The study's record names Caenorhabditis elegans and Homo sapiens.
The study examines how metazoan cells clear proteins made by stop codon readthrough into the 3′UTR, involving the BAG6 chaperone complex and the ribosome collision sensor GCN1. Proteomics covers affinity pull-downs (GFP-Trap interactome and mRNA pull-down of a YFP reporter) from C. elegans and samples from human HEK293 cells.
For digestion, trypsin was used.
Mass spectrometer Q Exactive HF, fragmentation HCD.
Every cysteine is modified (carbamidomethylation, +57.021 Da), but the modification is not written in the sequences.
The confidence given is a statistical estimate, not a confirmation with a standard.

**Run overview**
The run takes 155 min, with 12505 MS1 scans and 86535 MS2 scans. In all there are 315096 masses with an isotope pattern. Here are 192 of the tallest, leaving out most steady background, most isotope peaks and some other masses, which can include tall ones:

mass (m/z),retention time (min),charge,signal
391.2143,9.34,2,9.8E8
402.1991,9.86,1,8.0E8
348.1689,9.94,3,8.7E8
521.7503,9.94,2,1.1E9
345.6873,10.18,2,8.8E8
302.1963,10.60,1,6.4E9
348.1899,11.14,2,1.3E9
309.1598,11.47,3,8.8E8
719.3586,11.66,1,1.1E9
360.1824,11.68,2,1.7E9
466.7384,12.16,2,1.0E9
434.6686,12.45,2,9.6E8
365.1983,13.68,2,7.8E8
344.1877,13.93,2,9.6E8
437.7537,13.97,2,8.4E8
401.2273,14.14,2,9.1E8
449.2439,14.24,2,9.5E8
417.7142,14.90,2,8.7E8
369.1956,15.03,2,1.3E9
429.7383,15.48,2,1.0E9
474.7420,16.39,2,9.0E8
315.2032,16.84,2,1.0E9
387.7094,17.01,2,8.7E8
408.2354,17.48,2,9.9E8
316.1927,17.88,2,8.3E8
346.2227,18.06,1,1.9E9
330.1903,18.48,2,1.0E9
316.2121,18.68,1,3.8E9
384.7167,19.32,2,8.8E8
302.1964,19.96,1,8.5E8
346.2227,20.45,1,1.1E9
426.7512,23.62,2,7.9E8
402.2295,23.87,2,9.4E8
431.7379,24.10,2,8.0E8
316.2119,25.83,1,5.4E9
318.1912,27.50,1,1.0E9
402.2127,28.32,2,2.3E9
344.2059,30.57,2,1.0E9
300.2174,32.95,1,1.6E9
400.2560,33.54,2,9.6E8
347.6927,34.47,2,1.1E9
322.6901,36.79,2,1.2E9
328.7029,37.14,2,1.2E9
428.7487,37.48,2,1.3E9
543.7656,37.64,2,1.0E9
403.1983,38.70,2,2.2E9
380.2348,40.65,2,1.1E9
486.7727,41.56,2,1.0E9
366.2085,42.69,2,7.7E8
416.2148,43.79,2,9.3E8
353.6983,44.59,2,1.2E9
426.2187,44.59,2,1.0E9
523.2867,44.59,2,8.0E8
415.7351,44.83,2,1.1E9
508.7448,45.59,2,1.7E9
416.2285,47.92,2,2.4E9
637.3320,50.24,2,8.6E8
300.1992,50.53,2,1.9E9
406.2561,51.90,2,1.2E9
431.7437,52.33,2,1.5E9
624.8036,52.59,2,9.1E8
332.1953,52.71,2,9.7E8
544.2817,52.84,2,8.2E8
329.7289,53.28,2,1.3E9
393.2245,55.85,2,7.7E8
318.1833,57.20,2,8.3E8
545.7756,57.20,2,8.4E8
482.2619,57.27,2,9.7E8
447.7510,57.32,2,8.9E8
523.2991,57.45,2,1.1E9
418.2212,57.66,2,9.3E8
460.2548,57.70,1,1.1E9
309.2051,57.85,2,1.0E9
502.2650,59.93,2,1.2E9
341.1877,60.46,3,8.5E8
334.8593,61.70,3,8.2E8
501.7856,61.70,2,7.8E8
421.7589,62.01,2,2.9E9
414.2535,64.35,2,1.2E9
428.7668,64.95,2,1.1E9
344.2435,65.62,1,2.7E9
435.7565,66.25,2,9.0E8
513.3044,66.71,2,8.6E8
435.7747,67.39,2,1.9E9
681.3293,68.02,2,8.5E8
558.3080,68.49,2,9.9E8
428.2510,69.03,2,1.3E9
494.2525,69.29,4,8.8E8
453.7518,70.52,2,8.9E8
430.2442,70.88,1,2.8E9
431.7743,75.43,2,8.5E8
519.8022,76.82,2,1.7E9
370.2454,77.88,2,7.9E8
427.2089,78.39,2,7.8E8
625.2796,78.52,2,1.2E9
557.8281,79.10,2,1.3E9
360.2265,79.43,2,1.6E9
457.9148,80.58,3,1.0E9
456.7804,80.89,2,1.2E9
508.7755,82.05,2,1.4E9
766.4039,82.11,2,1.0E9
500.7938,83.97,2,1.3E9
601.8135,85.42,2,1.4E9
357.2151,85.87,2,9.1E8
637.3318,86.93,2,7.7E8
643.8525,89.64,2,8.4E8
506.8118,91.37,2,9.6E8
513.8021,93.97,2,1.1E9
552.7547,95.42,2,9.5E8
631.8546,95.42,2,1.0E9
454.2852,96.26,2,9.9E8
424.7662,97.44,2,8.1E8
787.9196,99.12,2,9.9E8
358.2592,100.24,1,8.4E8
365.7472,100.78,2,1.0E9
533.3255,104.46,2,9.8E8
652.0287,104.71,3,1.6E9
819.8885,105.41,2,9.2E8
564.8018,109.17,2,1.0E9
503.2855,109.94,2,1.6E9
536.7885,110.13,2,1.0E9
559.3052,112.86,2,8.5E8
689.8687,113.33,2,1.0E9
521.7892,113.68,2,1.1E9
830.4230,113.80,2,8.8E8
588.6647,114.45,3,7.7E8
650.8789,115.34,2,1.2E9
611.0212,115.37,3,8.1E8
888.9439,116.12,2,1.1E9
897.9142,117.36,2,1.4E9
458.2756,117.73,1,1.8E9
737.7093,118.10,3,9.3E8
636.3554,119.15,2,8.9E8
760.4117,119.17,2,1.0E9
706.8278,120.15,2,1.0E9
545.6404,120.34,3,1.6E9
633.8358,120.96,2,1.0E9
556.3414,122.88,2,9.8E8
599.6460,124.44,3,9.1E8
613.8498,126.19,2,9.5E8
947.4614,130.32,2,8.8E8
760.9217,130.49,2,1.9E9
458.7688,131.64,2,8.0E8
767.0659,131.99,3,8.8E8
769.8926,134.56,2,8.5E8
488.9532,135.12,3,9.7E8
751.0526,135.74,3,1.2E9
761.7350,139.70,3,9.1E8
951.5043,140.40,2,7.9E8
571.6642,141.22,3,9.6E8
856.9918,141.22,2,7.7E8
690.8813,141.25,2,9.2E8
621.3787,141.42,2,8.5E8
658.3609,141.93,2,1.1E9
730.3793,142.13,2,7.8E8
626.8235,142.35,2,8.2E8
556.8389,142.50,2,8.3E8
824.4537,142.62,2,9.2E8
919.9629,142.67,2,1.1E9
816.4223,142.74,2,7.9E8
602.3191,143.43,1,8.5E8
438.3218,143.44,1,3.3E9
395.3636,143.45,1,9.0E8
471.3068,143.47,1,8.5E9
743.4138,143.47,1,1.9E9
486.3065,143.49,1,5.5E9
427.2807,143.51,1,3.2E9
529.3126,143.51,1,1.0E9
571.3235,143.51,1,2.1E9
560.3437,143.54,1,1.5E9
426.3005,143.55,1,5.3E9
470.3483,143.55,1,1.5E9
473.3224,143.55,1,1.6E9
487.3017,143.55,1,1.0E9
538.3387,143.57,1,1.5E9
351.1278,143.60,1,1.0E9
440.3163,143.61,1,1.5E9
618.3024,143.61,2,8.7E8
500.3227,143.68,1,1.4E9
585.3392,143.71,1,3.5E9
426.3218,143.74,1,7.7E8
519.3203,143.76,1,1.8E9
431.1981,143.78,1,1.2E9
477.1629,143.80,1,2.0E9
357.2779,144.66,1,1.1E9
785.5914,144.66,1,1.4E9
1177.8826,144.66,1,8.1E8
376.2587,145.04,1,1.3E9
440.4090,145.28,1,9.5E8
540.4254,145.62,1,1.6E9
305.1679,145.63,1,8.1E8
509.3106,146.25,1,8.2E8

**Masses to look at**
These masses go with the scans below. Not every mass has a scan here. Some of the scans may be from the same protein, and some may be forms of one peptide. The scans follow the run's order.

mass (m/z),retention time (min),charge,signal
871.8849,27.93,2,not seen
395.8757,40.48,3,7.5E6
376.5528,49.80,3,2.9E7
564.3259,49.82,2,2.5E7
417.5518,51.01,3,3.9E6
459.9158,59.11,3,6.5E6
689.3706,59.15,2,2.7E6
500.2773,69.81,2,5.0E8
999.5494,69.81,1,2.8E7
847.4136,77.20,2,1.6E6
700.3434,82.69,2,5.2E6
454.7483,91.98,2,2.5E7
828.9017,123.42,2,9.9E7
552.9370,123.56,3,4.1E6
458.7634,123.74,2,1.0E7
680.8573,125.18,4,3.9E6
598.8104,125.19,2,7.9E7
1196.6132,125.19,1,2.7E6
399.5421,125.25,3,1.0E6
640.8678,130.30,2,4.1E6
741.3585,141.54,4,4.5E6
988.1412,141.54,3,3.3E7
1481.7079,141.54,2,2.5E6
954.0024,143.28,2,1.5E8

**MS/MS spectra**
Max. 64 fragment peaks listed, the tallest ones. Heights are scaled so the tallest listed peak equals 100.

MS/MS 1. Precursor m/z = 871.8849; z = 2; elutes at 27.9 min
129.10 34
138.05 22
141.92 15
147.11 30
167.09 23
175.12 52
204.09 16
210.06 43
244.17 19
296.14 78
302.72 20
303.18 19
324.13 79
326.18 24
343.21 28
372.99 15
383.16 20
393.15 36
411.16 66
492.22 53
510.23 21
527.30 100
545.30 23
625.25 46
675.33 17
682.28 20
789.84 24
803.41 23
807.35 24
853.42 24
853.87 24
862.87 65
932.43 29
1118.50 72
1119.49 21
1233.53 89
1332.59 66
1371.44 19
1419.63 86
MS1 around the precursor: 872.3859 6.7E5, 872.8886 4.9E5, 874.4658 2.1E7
Peak assignments:
175.12 → y1
296.14 → a3
324.13 → b3
326.18 → y3-NH3
343.21 → y3
383.16 → a4
393.15 → b4-H2O
411.16 → b4
492.22 → b5-H2O
510.23 → b5
625.25 → b6
675.33 → y7
682.28 → b7
803.41 → y8
807.35 → y16^2+
862.87 → precursor-H2O^2+
932.43 → y9
1118.50 → y11
1233.53 → y12
1332.59 → y13
1419.63 → y14
Match: [Acetyl]-SGHSVDGEEQSSSAPAR, 99%

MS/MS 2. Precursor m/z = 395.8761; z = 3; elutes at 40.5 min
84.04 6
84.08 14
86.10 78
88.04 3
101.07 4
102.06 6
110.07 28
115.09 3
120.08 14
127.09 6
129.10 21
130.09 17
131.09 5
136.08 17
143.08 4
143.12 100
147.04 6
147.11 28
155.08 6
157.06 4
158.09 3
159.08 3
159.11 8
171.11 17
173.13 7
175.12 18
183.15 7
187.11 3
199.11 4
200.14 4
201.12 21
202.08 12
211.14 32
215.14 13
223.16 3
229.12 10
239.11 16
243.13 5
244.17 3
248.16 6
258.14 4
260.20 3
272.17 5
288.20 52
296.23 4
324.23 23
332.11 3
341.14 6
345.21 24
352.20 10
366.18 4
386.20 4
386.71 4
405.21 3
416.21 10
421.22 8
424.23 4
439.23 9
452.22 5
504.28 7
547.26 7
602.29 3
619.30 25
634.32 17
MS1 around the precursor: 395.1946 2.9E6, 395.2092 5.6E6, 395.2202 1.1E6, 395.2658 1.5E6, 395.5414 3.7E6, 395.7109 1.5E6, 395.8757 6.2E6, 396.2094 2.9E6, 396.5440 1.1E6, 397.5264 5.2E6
Peak assignments:
84.08 → Imm-K-NH3
86.10 → Imm-L/I
88.04 → Imm-D
110.07 → Imm-H
129.10 → y1-H2O
130.09 → y1-NH3
147.11 → y1
239.11 → b2
248.16 → y2
345.21 → y3
352.20 → b3
421.22 → b4-H2O
439.23 → b4
Match: THLSLSSDPTK, 99%

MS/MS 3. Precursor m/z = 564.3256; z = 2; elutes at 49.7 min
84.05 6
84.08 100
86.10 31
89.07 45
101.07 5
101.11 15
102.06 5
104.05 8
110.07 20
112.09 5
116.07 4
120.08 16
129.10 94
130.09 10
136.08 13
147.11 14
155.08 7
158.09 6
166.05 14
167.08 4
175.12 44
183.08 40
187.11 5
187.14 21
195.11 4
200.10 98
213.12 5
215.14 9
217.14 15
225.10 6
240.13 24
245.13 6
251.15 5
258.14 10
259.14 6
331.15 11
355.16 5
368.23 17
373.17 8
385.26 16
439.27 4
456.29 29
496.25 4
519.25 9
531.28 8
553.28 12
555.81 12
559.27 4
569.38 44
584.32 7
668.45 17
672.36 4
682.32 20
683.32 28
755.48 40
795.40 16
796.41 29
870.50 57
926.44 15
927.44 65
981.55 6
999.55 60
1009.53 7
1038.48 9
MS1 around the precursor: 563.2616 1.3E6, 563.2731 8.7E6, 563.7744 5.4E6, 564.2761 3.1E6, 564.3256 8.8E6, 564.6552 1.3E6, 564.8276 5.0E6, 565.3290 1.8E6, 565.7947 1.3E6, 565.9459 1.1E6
Peak assignments:
84.05 → Imm-E-H2O
84.08 → Imm-K-NH3
86.10 → Imm-L/I
101.11 → a1
102.06 → Imm-E
112.09 → Imm-R-NH3
158.09 → y1-NH3
175.12 → y1
240.13 → b2-H2O
258.14 → b2
355.16 → b3-H2O
368.23 → y3-NH3
373.17 → b3
385.26 → y3
456.29 → y4
531.28 → a5
555.81 → precursor-NH3^2+
559.27 → b5
569.38 → y5
668.45 → y6
672.36 → b6
755.48 → y7
870.50 → y8
999.55 → y9
Match: KEDSVIAPIR, 99%

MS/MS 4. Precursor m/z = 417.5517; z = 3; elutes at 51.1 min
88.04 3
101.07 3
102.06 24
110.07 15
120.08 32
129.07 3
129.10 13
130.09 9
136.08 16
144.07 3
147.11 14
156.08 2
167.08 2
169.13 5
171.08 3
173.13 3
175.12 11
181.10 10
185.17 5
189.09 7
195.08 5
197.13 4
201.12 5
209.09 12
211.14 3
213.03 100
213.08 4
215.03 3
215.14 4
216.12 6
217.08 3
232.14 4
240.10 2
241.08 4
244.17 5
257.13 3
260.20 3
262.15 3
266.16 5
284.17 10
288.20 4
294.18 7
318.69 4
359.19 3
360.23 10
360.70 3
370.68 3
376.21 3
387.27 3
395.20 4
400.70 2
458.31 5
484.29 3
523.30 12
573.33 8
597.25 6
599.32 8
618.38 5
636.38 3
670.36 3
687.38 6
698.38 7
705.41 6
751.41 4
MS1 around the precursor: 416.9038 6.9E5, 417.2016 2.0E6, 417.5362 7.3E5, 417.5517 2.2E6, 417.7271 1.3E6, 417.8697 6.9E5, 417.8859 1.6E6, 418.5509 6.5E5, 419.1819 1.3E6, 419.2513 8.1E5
Peak assignments:
88.04 → Imm-D
101.07 → a1
102.06 → Imm-E
129.10 → y1-H2O
130.09 → y1-NH3
136.08 → Imm-Y
147.11 → y1
240.10 → b2-H2O
241.08 → b2-NH3
262.15 → y4^2+
318.69 → y5^2+
360.23 → y3
376.21 → y6^2+
523.30 → y4
597.25 → b5-H2O
636.38 → y5
751.41 → y6
Match: QEELDLYGRK, 99%

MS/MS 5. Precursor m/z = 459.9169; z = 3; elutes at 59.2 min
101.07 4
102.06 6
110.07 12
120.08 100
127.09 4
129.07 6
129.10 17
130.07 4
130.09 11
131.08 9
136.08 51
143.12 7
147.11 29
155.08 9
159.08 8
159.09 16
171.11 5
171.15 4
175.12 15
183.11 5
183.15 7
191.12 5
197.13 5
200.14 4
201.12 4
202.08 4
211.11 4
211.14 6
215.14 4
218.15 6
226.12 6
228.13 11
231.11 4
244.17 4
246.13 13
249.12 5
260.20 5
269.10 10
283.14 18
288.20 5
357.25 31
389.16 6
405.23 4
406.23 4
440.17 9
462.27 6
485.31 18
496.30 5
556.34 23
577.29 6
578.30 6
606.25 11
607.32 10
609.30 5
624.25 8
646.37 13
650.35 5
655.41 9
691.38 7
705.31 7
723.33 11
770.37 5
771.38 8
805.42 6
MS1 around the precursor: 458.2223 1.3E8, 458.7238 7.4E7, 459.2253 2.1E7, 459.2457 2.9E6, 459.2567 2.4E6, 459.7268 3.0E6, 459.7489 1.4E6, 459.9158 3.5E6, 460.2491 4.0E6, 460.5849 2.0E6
Peak assignments:
110.07 → Imm-H
129.10 → y1-H2O
130.09 → y1-NH3
147.11 → y1
226.12 → internal GAP
228.13 → internal VAG
260.20 → y2
357.25 → y3
440.17 → b5
485.31 → y5
556.34 → y6
606.25 → b7-H2O
624.25 → b7
655.41 → y7
705.31 → b8-H2O
723.33 → b8
Match: MHGGGPSVVAGAPLK, 99%

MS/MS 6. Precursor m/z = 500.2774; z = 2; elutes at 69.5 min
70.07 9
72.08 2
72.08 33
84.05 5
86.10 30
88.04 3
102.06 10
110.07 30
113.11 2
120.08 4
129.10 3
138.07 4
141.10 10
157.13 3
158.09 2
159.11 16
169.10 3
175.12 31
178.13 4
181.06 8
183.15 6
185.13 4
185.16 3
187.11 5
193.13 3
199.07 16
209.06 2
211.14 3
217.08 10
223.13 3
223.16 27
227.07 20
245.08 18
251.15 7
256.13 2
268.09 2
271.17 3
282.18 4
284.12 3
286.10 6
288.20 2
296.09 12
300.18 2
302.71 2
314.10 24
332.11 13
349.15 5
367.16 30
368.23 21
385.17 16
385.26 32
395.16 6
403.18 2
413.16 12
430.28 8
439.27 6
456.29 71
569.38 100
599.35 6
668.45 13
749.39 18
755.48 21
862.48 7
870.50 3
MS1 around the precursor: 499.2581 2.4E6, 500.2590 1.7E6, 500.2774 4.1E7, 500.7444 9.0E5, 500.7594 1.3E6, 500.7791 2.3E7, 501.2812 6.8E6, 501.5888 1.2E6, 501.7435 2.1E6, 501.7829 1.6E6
Compared with scan 3, the neutral mass is about 128.10 Da lighter. Shared peaks include that scan's y1, y3, y4, y5, y6, y7 and y8. Moved by the same mass: scan 3's b3 to 245.08 (b2 here).
Peak assignments:
70.07 → Imm-P
72.08 → Imm-V
84.05 → Imm-E-H2O
86.10 → Imm-L/I
88.04 → Imm-D
102.06 → a1
141.10 → internal AP-CO
157.13 → internal IA-CO
158.09 → y1-NH3
159.11 → internal SV-CO
169.10 → internal AP
175.12 → y1
183.15 → internal PI-CO
185.13 → internal IA
187.11 → internal SV
211.14 → internal PI
217.08 → a2
227.07 → b2-H2O
245.08 → b2
271.17 → y2-NH3
282.18 → internal IAP
288.20 → y2
314.10 → b3-H2O
332.11 → b3
368.23 → y3-NH3
385.26 → y3
413.16 → b4-H2O
439.27 → y4-NH3
456.29 → y4
569.38 → y5
668.45 → y6
755.48 → y7
870.50 → y8
Match: EDSVIAPIR, 99%

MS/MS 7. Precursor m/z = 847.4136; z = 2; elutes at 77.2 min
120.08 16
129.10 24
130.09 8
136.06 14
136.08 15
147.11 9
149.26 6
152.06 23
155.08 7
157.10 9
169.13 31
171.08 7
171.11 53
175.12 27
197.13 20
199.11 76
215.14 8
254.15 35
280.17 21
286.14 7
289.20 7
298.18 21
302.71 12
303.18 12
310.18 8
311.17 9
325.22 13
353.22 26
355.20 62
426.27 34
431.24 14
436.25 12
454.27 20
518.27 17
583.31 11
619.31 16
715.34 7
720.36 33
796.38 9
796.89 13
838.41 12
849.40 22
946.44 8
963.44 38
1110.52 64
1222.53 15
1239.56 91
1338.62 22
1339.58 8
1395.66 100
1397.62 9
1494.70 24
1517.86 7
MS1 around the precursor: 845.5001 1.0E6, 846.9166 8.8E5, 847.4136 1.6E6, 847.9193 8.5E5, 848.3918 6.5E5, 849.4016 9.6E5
Peak assignments:
120.08 → Imm-F
129.10 → internal VG-CO
157.10 → internal VG
169.13 → internal PV-CO
171.11 → a2
175.12 → y1
197.13 → internal PV
199.11 → b2
254.15 → internal PVG
280.17 → b3-H2O
286.14 → internal GVE
298.18 → b3
303.18 → y3
353.22 → internal PVGV
355.20 → b4
426.27 → a5
431.24 → y5
436.25 → b5-H2O
454.27 → b5
518.27 → y6
583.31 → b6
619.31 → y7
720.36 → y8
796.38 → y16^2+
838.41 → precursor-NH3^2+
849.40 → y9
946.44 → y10-NH3
963.44 → y10
1110.52 → y11
1222.53 → y12-NH3
1239.56 → y12
1338.62 → y13
1395.66 → y14
1494.70 → y15
Match: TPVGVEFNETTSGAGAR isolated at M+1, 99%

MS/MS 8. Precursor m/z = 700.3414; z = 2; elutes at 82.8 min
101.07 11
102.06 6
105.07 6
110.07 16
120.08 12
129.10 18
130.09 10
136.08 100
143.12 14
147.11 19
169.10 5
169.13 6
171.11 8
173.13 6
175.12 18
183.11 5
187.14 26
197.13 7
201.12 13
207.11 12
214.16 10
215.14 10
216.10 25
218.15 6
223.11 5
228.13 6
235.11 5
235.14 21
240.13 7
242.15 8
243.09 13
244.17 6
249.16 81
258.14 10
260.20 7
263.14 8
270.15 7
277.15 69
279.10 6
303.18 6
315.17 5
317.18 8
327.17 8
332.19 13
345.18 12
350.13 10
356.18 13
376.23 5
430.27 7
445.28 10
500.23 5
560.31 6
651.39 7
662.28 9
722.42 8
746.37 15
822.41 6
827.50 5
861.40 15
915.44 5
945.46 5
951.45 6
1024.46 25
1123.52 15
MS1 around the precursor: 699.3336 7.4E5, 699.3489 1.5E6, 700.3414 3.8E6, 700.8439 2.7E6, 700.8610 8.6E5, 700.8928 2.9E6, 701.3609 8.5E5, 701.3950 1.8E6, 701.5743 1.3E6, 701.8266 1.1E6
Peak assignments:
102.06 → Imm-E
129.10 → y1-H2O
130.09 → y1-NH3
136.08 → Imm-Y
147.11 → y1
201.12 → y2-NH3
218.15 → y2
228.13 → internal LN
235.14 → internal YV-CO
249.16 → a2
263.14 → internal YV
277.15 → b2
279.10 → internal YD
315.17 → y3-NH3
332.19 → y3
345.18 → y6^2+
376.23 → b3
445.28 → y4
560.31 → y5
746.37 → y7
861.40 → y8
1024.46 → y9
1123.52 → y10
Match: IYVYDGEDLNAK, 99%

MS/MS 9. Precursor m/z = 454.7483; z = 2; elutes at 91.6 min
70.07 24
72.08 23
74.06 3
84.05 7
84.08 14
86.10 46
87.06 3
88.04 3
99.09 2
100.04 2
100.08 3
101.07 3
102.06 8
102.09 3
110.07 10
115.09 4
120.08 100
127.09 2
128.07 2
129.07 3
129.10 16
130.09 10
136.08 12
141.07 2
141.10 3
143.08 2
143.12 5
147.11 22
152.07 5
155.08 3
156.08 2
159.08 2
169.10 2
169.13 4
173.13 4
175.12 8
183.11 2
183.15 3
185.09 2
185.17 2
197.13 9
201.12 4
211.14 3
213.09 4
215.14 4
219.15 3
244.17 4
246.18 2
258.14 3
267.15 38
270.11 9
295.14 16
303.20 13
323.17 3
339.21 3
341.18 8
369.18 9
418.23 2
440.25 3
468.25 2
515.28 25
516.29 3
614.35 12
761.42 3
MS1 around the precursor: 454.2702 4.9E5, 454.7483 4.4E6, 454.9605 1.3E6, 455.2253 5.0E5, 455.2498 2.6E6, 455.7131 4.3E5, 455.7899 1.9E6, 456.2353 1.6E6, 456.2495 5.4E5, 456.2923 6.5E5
Peak assignments:
70.07 → Imm-P
72.08 → Imm-V
84.08 → Imm-K-NH3
88.04 → Imm-D
120.08 → Imm-F
129.10 → y1-H2O
130.09 → y1-NH3
147.11 → y1
169.13 → internal VP-CO
185.09 → internal PD-CO
197.13 → internal VP
213.09 → internal PD
246.18 → y2
258.14 → y5^2+
267.15 → a2
270.11 → internal PDG
295.14 → b2
303.20 → y3
369.18 → internal VPDG
418.23 → y4
515.28 → y5
614.35 → y6
761.42 → y7
Match: FFVPDGVK, 99%

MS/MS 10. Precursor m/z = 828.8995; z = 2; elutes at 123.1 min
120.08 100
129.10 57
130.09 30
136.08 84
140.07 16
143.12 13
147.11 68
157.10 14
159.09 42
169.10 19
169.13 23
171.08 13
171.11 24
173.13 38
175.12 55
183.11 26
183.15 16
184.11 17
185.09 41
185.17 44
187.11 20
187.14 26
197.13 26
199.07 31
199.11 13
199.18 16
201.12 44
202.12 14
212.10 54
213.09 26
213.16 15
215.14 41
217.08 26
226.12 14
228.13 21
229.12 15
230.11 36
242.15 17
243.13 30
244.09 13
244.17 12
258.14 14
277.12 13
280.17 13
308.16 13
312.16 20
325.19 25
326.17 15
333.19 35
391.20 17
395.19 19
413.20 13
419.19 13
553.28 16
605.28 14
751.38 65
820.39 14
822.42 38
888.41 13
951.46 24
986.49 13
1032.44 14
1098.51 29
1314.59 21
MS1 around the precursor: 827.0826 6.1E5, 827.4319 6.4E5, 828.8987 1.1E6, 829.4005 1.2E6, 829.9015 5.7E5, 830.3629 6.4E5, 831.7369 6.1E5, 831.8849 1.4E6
Peak assignments:
120.08 → Imm-F
129.10 → y1-H2O
130.09 → y1-NH3
136.08 → Imm-Y
147.11 → y1
159.09 → Imm-W
169.10 → internal AP
171.11 → internal PT-CO
173.13 → internal LS-CO
183.11 → internal LS-H2O
187.14 → internal TL-CO
197.13 → internal TL-H2O
199.07 → internal SE-H2O
199.11 → internal PT
201.12 → internal LS
202.12 → a2
212.10 → b2-H2O
213.09 → b2-NH3
215.14 → internal TL
217.08 → internal SE
230.11 → b2
277.12 → internal EF
325.19 → b3-H2O
326.17 → b3-NH3
333.19 → y2
413.20 → b4-NH3
419.19 → internal PTGY
553.28 → y4
605.28 → y10-H2O^2+
751.38 → y6
820.39 → precursor-NH3^2+
822.42 → y7
888.41 → b8-H2O
951.46 → y8
1098.51 → y9
1314.59 → y11
Match: QTLSEFEAPTGYWK, 99%

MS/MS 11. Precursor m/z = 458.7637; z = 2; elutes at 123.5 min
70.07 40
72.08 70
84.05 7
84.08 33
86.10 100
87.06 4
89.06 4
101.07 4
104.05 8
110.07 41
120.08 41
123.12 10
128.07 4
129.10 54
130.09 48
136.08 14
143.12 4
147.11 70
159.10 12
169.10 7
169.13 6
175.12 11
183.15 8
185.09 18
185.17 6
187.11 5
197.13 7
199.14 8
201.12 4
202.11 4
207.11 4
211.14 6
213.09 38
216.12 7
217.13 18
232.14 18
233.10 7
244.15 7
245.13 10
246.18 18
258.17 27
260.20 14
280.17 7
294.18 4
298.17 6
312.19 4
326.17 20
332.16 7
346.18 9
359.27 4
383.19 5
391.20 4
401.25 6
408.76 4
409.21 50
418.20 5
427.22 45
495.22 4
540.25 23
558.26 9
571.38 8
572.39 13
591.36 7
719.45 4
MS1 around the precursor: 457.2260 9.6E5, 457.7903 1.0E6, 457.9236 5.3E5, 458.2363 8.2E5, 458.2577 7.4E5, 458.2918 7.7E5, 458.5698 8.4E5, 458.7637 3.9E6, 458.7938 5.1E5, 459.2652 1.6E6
Peak assignments:
70.07 → Imm-P
72.08 → Imm-V
84.05 → Imm-E-H2O
84.08 → Imm-K-NH3
86.10 → Imm-L/I
104.05 → Imm-M
129.10 → y1-H2O
130.09 → y1-NH3
147.11 → y1
183.15 → internal LP-CO
211.14 → internal LP
246.18 → y2
294.18 → y5^2+
359.27 → y3
409.21 → b4-H2O
427.22 → b4
540.25 → b5-H2O
558.26 → b5
Match: SELPMIVK, 50%

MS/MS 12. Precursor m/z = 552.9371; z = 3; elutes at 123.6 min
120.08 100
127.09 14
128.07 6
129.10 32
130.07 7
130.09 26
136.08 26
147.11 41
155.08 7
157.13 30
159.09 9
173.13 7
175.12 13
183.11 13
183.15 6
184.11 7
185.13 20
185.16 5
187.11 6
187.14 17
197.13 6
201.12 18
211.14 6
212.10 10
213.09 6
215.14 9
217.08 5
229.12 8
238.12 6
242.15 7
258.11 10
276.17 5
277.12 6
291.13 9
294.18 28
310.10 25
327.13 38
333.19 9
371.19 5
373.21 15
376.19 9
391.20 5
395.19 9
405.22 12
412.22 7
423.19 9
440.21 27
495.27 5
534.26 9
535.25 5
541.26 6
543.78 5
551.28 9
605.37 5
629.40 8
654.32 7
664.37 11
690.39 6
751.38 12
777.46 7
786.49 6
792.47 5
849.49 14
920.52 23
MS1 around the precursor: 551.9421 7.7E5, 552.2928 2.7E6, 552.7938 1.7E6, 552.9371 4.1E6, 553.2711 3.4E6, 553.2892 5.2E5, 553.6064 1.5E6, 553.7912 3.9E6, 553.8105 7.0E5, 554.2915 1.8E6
Same neutral mass as scan 10, in a different charge state and at about the same time. Shared peaks include scan 10's y1, y2 and y6.
Peak assignments:
120.08 → Imm-F
129.10 → y1-H2O
130.09 → y1-NH3
136.08 → Imm-Y
147.11 → y1
159.09 → Imm-W
212.10 → b2-H2O
213.09 → b2-NH3
333.19 → y2
376.19 → y6^2+
412.22 → b4-H2O
541.26 → b5-H2O
654.32 → y5
751.38 → y6
Match: QTLSEFEAPTGYWK, 90%

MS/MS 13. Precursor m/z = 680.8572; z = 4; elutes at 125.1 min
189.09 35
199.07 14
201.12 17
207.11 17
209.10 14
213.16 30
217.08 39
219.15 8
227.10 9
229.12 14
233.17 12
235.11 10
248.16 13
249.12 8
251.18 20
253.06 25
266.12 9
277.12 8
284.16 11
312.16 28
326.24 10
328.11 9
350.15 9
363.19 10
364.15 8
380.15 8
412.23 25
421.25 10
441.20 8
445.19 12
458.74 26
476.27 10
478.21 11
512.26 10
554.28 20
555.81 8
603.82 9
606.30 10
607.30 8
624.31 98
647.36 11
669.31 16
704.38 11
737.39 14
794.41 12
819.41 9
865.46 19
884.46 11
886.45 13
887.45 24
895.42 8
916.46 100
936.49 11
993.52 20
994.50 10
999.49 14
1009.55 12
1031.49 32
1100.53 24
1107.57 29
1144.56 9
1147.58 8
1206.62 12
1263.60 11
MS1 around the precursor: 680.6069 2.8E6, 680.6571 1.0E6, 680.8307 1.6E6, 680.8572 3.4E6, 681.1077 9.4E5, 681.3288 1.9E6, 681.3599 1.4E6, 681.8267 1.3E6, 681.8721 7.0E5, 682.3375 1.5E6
Peak assignments:
209.10 → b2
266.12 → b3
512.26 → b5
554.28 → b11-NH3^2+
555.81 → y10^2+
1009.55 → y9
1107.57 → b11-NH3
Match: AHGVFILNSNAQEVETGPGPHLLYR isolated at M+1, 55%

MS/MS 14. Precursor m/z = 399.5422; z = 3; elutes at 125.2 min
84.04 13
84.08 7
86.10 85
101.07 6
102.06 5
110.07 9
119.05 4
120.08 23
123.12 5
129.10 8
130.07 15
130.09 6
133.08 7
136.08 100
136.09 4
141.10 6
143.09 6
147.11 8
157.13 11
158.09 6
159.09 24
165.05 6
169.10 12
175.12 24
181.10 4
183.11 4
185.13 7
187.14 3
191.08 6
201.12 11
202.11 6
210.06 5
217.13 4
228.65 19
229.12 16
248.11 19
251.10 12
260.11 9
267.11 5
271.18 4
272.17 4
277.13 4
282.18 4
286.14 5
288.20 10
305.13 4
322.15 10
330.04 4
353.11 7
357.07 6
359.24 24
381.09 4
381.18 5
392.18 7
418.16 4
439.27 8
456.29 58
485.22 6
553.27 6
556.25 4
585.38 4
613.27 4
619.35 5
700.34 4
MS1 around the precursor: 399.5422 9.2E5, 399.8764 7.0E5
Peak assignments:
86.10 → Imm-L/I
136.08 → Imm-Y
141.10 → internal PA-CO
157.13 → internal AI-CO
158.09 → y1-NH3
159.09 → Imm-W
169.10 → internal PA
175.12 → y1
185.13 → internal AI
201.12 → a2
228.65 → y4^2+
229.12 → b2
271.18 → y2-NH3
282.18 → internal PAI
288.20 → y2
359.24 → y3
392.18 → b3
439.27 → y4-NH3
456.29 → y4
619.35 → y5
Match: LDYWYPAIR, 99%

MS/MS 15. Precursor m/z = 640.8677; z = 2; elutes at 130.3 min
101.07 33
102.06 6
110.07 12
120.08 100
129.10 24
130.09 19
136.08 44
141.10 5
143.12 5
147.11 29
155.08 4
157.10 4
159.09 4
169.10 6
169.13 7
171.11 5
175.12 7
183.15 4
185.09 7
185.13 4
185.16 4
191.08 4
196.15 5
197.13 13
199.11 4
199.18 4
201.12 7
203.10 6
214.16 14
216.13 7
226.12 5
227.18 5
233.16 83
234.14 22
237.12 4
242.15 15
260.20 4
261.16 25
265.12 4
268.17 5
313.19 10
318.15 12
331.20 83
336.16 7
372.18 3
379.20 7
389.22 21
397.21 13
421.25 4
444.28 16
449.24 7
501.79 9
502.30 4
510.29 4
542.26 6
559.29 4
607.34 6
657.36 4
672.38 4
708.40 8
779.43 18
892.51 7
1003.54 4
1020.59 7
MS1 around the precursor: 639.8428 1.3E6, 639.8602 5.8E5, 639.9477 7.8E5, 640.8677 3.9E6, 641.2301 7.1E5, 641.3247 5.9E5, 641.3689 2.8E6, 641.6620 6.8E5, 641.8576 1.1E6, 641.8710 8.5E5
Peak assignments:
101.07 → Imm-Q
120.08 → Imm-F
129.10 → y1-H2O
130.09 → y1-NH3
136.08 → Imm-Y
147.11 → y1
157.10 → internal PS-CO
185.09 → internal PS
185.13 → internal IA
214.16 → internal IQ-CO
216.13 → y2-H2O
233.16 → a2
234.14 → y2
237.12 → internal TY-CO
242.15 → internal IQ
261.16 → b2
265.12 → internal TY
313.19 → y3-H2O
318.15 → internal ATY-H2O
331.20 → y3
336.16 → internal ATY
389.22 → b3
444.28 → y4
449.24 → internal IATY
501.79 → y9-H2O^2+
607.34 → y5
657.36 → b6-NH3
708.40 → y6
779.43 → y7
892.51 → y8
1003.54 → y9-NH3
Match: FIQIATYLPSK, 99%

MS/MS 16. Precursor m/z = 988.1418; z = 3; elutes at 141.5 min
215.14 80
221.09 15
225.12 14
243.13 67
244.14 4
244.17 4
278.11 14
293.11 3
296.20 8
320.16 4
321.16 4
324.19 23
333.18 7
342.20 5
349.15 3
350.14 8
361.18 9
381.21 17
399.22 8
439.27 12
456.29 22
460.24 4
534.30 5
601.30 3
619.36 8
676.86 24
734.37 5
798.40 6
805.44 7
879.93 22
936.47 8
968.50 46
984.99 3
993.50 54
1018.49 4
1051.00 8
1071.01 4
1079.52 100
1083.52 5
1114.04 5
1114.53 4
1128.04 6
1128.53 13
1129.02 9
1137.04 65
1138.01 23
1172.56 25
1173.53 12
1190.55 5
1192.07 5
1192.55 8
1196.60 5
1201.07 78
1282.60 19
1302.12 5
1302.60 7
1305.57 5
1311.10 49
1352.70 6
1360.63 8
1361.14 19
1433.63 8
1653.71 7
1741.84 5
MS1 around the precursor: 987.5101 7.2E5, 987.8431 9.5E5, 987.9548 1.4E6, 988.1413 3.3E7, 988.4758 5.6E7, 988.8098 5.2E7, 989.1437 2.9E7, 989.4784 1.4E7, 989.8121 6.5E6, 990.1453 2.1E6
Peak assignments:
215.14 → a2
221.09 → internal GY
225.12 → b2-H2O
243.13 → b2
278.11 → internal GYG
320.16 → internal VGY
324.19 → b3-H2O
342.20 → b3
349.15 → internal GYGA
381.21 → b4-H2O
399.22 → b4
439.27 → y4-NH3
456.29 → y4
601.30 → b6-H2O
619.36 → y5
676.86 → y10^2+
734.37 → y11^2+
798.40 → y12^2+
805.44 → y6
879.93 → y13^2+
936.47 → y14^2+
968.50 → y7
984.99 → y15-NH3^2+
993.50 → y15^2+
1051.00 → y16^2+
1071.01 → y17-NH3^2+
1079.52 → y17^2+
1083.52 → y8
1128.04 → y18-H2O^2+
1128.53 → y18-NH3^2+
1137.04 → y18^2+
1172.56 → y19^2+
1192.07 → y20-H2O^2+
1192.55 → y20-NH3^2+
1196.60 → y9
1201.07 → y20^2+
1282.60 → y21^2+
1302.12 → y22-H2O^2+
1302.60 → b22^2+
1311.10 → y22^2+
1352.70 → y10
1360.63 → y23^2+
1361.14 → y23^2+ 13C
1741.84 → y13-NH3
Match: ELVGYGAN[Deamidated]GDNIYQDRLDYWYPAIR, 99%

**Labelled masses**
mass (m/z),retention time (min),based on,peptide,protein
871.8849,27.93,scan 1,[Acetyl]-SGHSVDGEEQSSSAPAR,ubr-5
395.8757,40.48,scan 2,THLSLSSDPTK,formate--tetrahydrofolate ligase (Q21284)
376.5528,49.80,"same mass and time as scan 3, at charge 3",KEDSVIAPIR,cox-4
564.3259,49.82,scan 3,KEDSVIAPIR,cox-4
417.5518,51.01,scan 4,QEELDLYGRK,formate--tetrahydrofolate ligase (Q21284)
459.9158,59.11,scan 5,MHGGGPSVVAGAPLK,formate--tetrahydrofolate ligase (Q21284)
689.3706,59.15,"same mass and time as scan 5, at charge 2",MHGGGPSVVAGAPLK,formate--tetrahydrofolate ligase (Q21284)
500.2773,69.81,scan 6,EDSVIAPIR,cox-4
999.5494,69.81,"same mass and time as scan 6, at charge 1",EDSVIAPIR,cox-4
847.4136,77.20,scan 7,TPVGVEFNETTSGAGAR isolated at M+1,CUB-like domain-containing protein (Q93765)
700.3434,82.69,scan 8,IYVYDGEDLNAK,CUB-like domain-containing protein (Q93765)
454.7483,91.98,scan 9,FFVPDGVK,CUB-like domain-containing protein (Q93765)
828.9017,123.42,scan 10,QTLSEFEAPTGYWK,cox-4
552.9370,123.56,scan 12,QTLSEFEAPTGYWK,cox-4
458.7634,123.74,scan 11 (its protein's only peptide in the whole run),SELPMIVK (uncertain),"lev-1, if the peptide is right (rests on one peptide)"
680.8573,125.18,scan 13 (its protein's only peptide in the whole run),AHGVFILNSNAQEVETGPGPHLLYR isolated at M+1 (uncertain),"aagr-1, if the peptide is right (rests on one peptide)"
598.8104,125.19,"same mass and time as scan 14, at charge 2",LDYWYPAIR,cox-4
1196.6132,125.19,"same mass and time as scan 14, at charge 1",LDYWYPAIR,cox-4
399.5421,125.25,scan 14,LDYWYPAIR,cox-4
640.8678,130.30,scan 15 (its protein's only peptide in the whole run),FIQIATYLPSK,aagr-1 (rests on one peptide)
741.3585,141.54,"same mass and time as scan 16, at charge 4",ELVGYGAN[Deamidated]GDNIYQDRLDYWYPAIR,cox-4
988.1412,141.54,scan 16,ELVGYGAN[Deamidated]GDNIYQDRLDYWYPAIR,cox-4
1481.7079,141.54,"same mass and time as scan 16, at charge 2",ELVGYGAN[Deamidated]GDNIYQDRLDYWYPAIR,cox-4
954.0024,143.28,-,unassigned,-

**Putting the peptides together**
- Scans 2, 4 and 5: 3 peptides of formate--tetrahydrofolate ligase (CELE_K07E3.4, Q21284). These scans cover residues 43-52, 409-423 and 572-582 of its 640 residues.
- Scans 3, 6, 10, 12, 14 and 16: 5 peptides of Cytochrome c oxidase subunit 4 (cox-4, Q9U329). These scans cover residues 34-58, 61-70 and 95-108 of its 175 residues.
- Scans 7, 8 and 9: 3 peptides of CUB-like domain-containing protein (CELE_F53C11.1, Q93765). These scans cover residues 177-188, 251-258 and 411-427 of its 494 residues.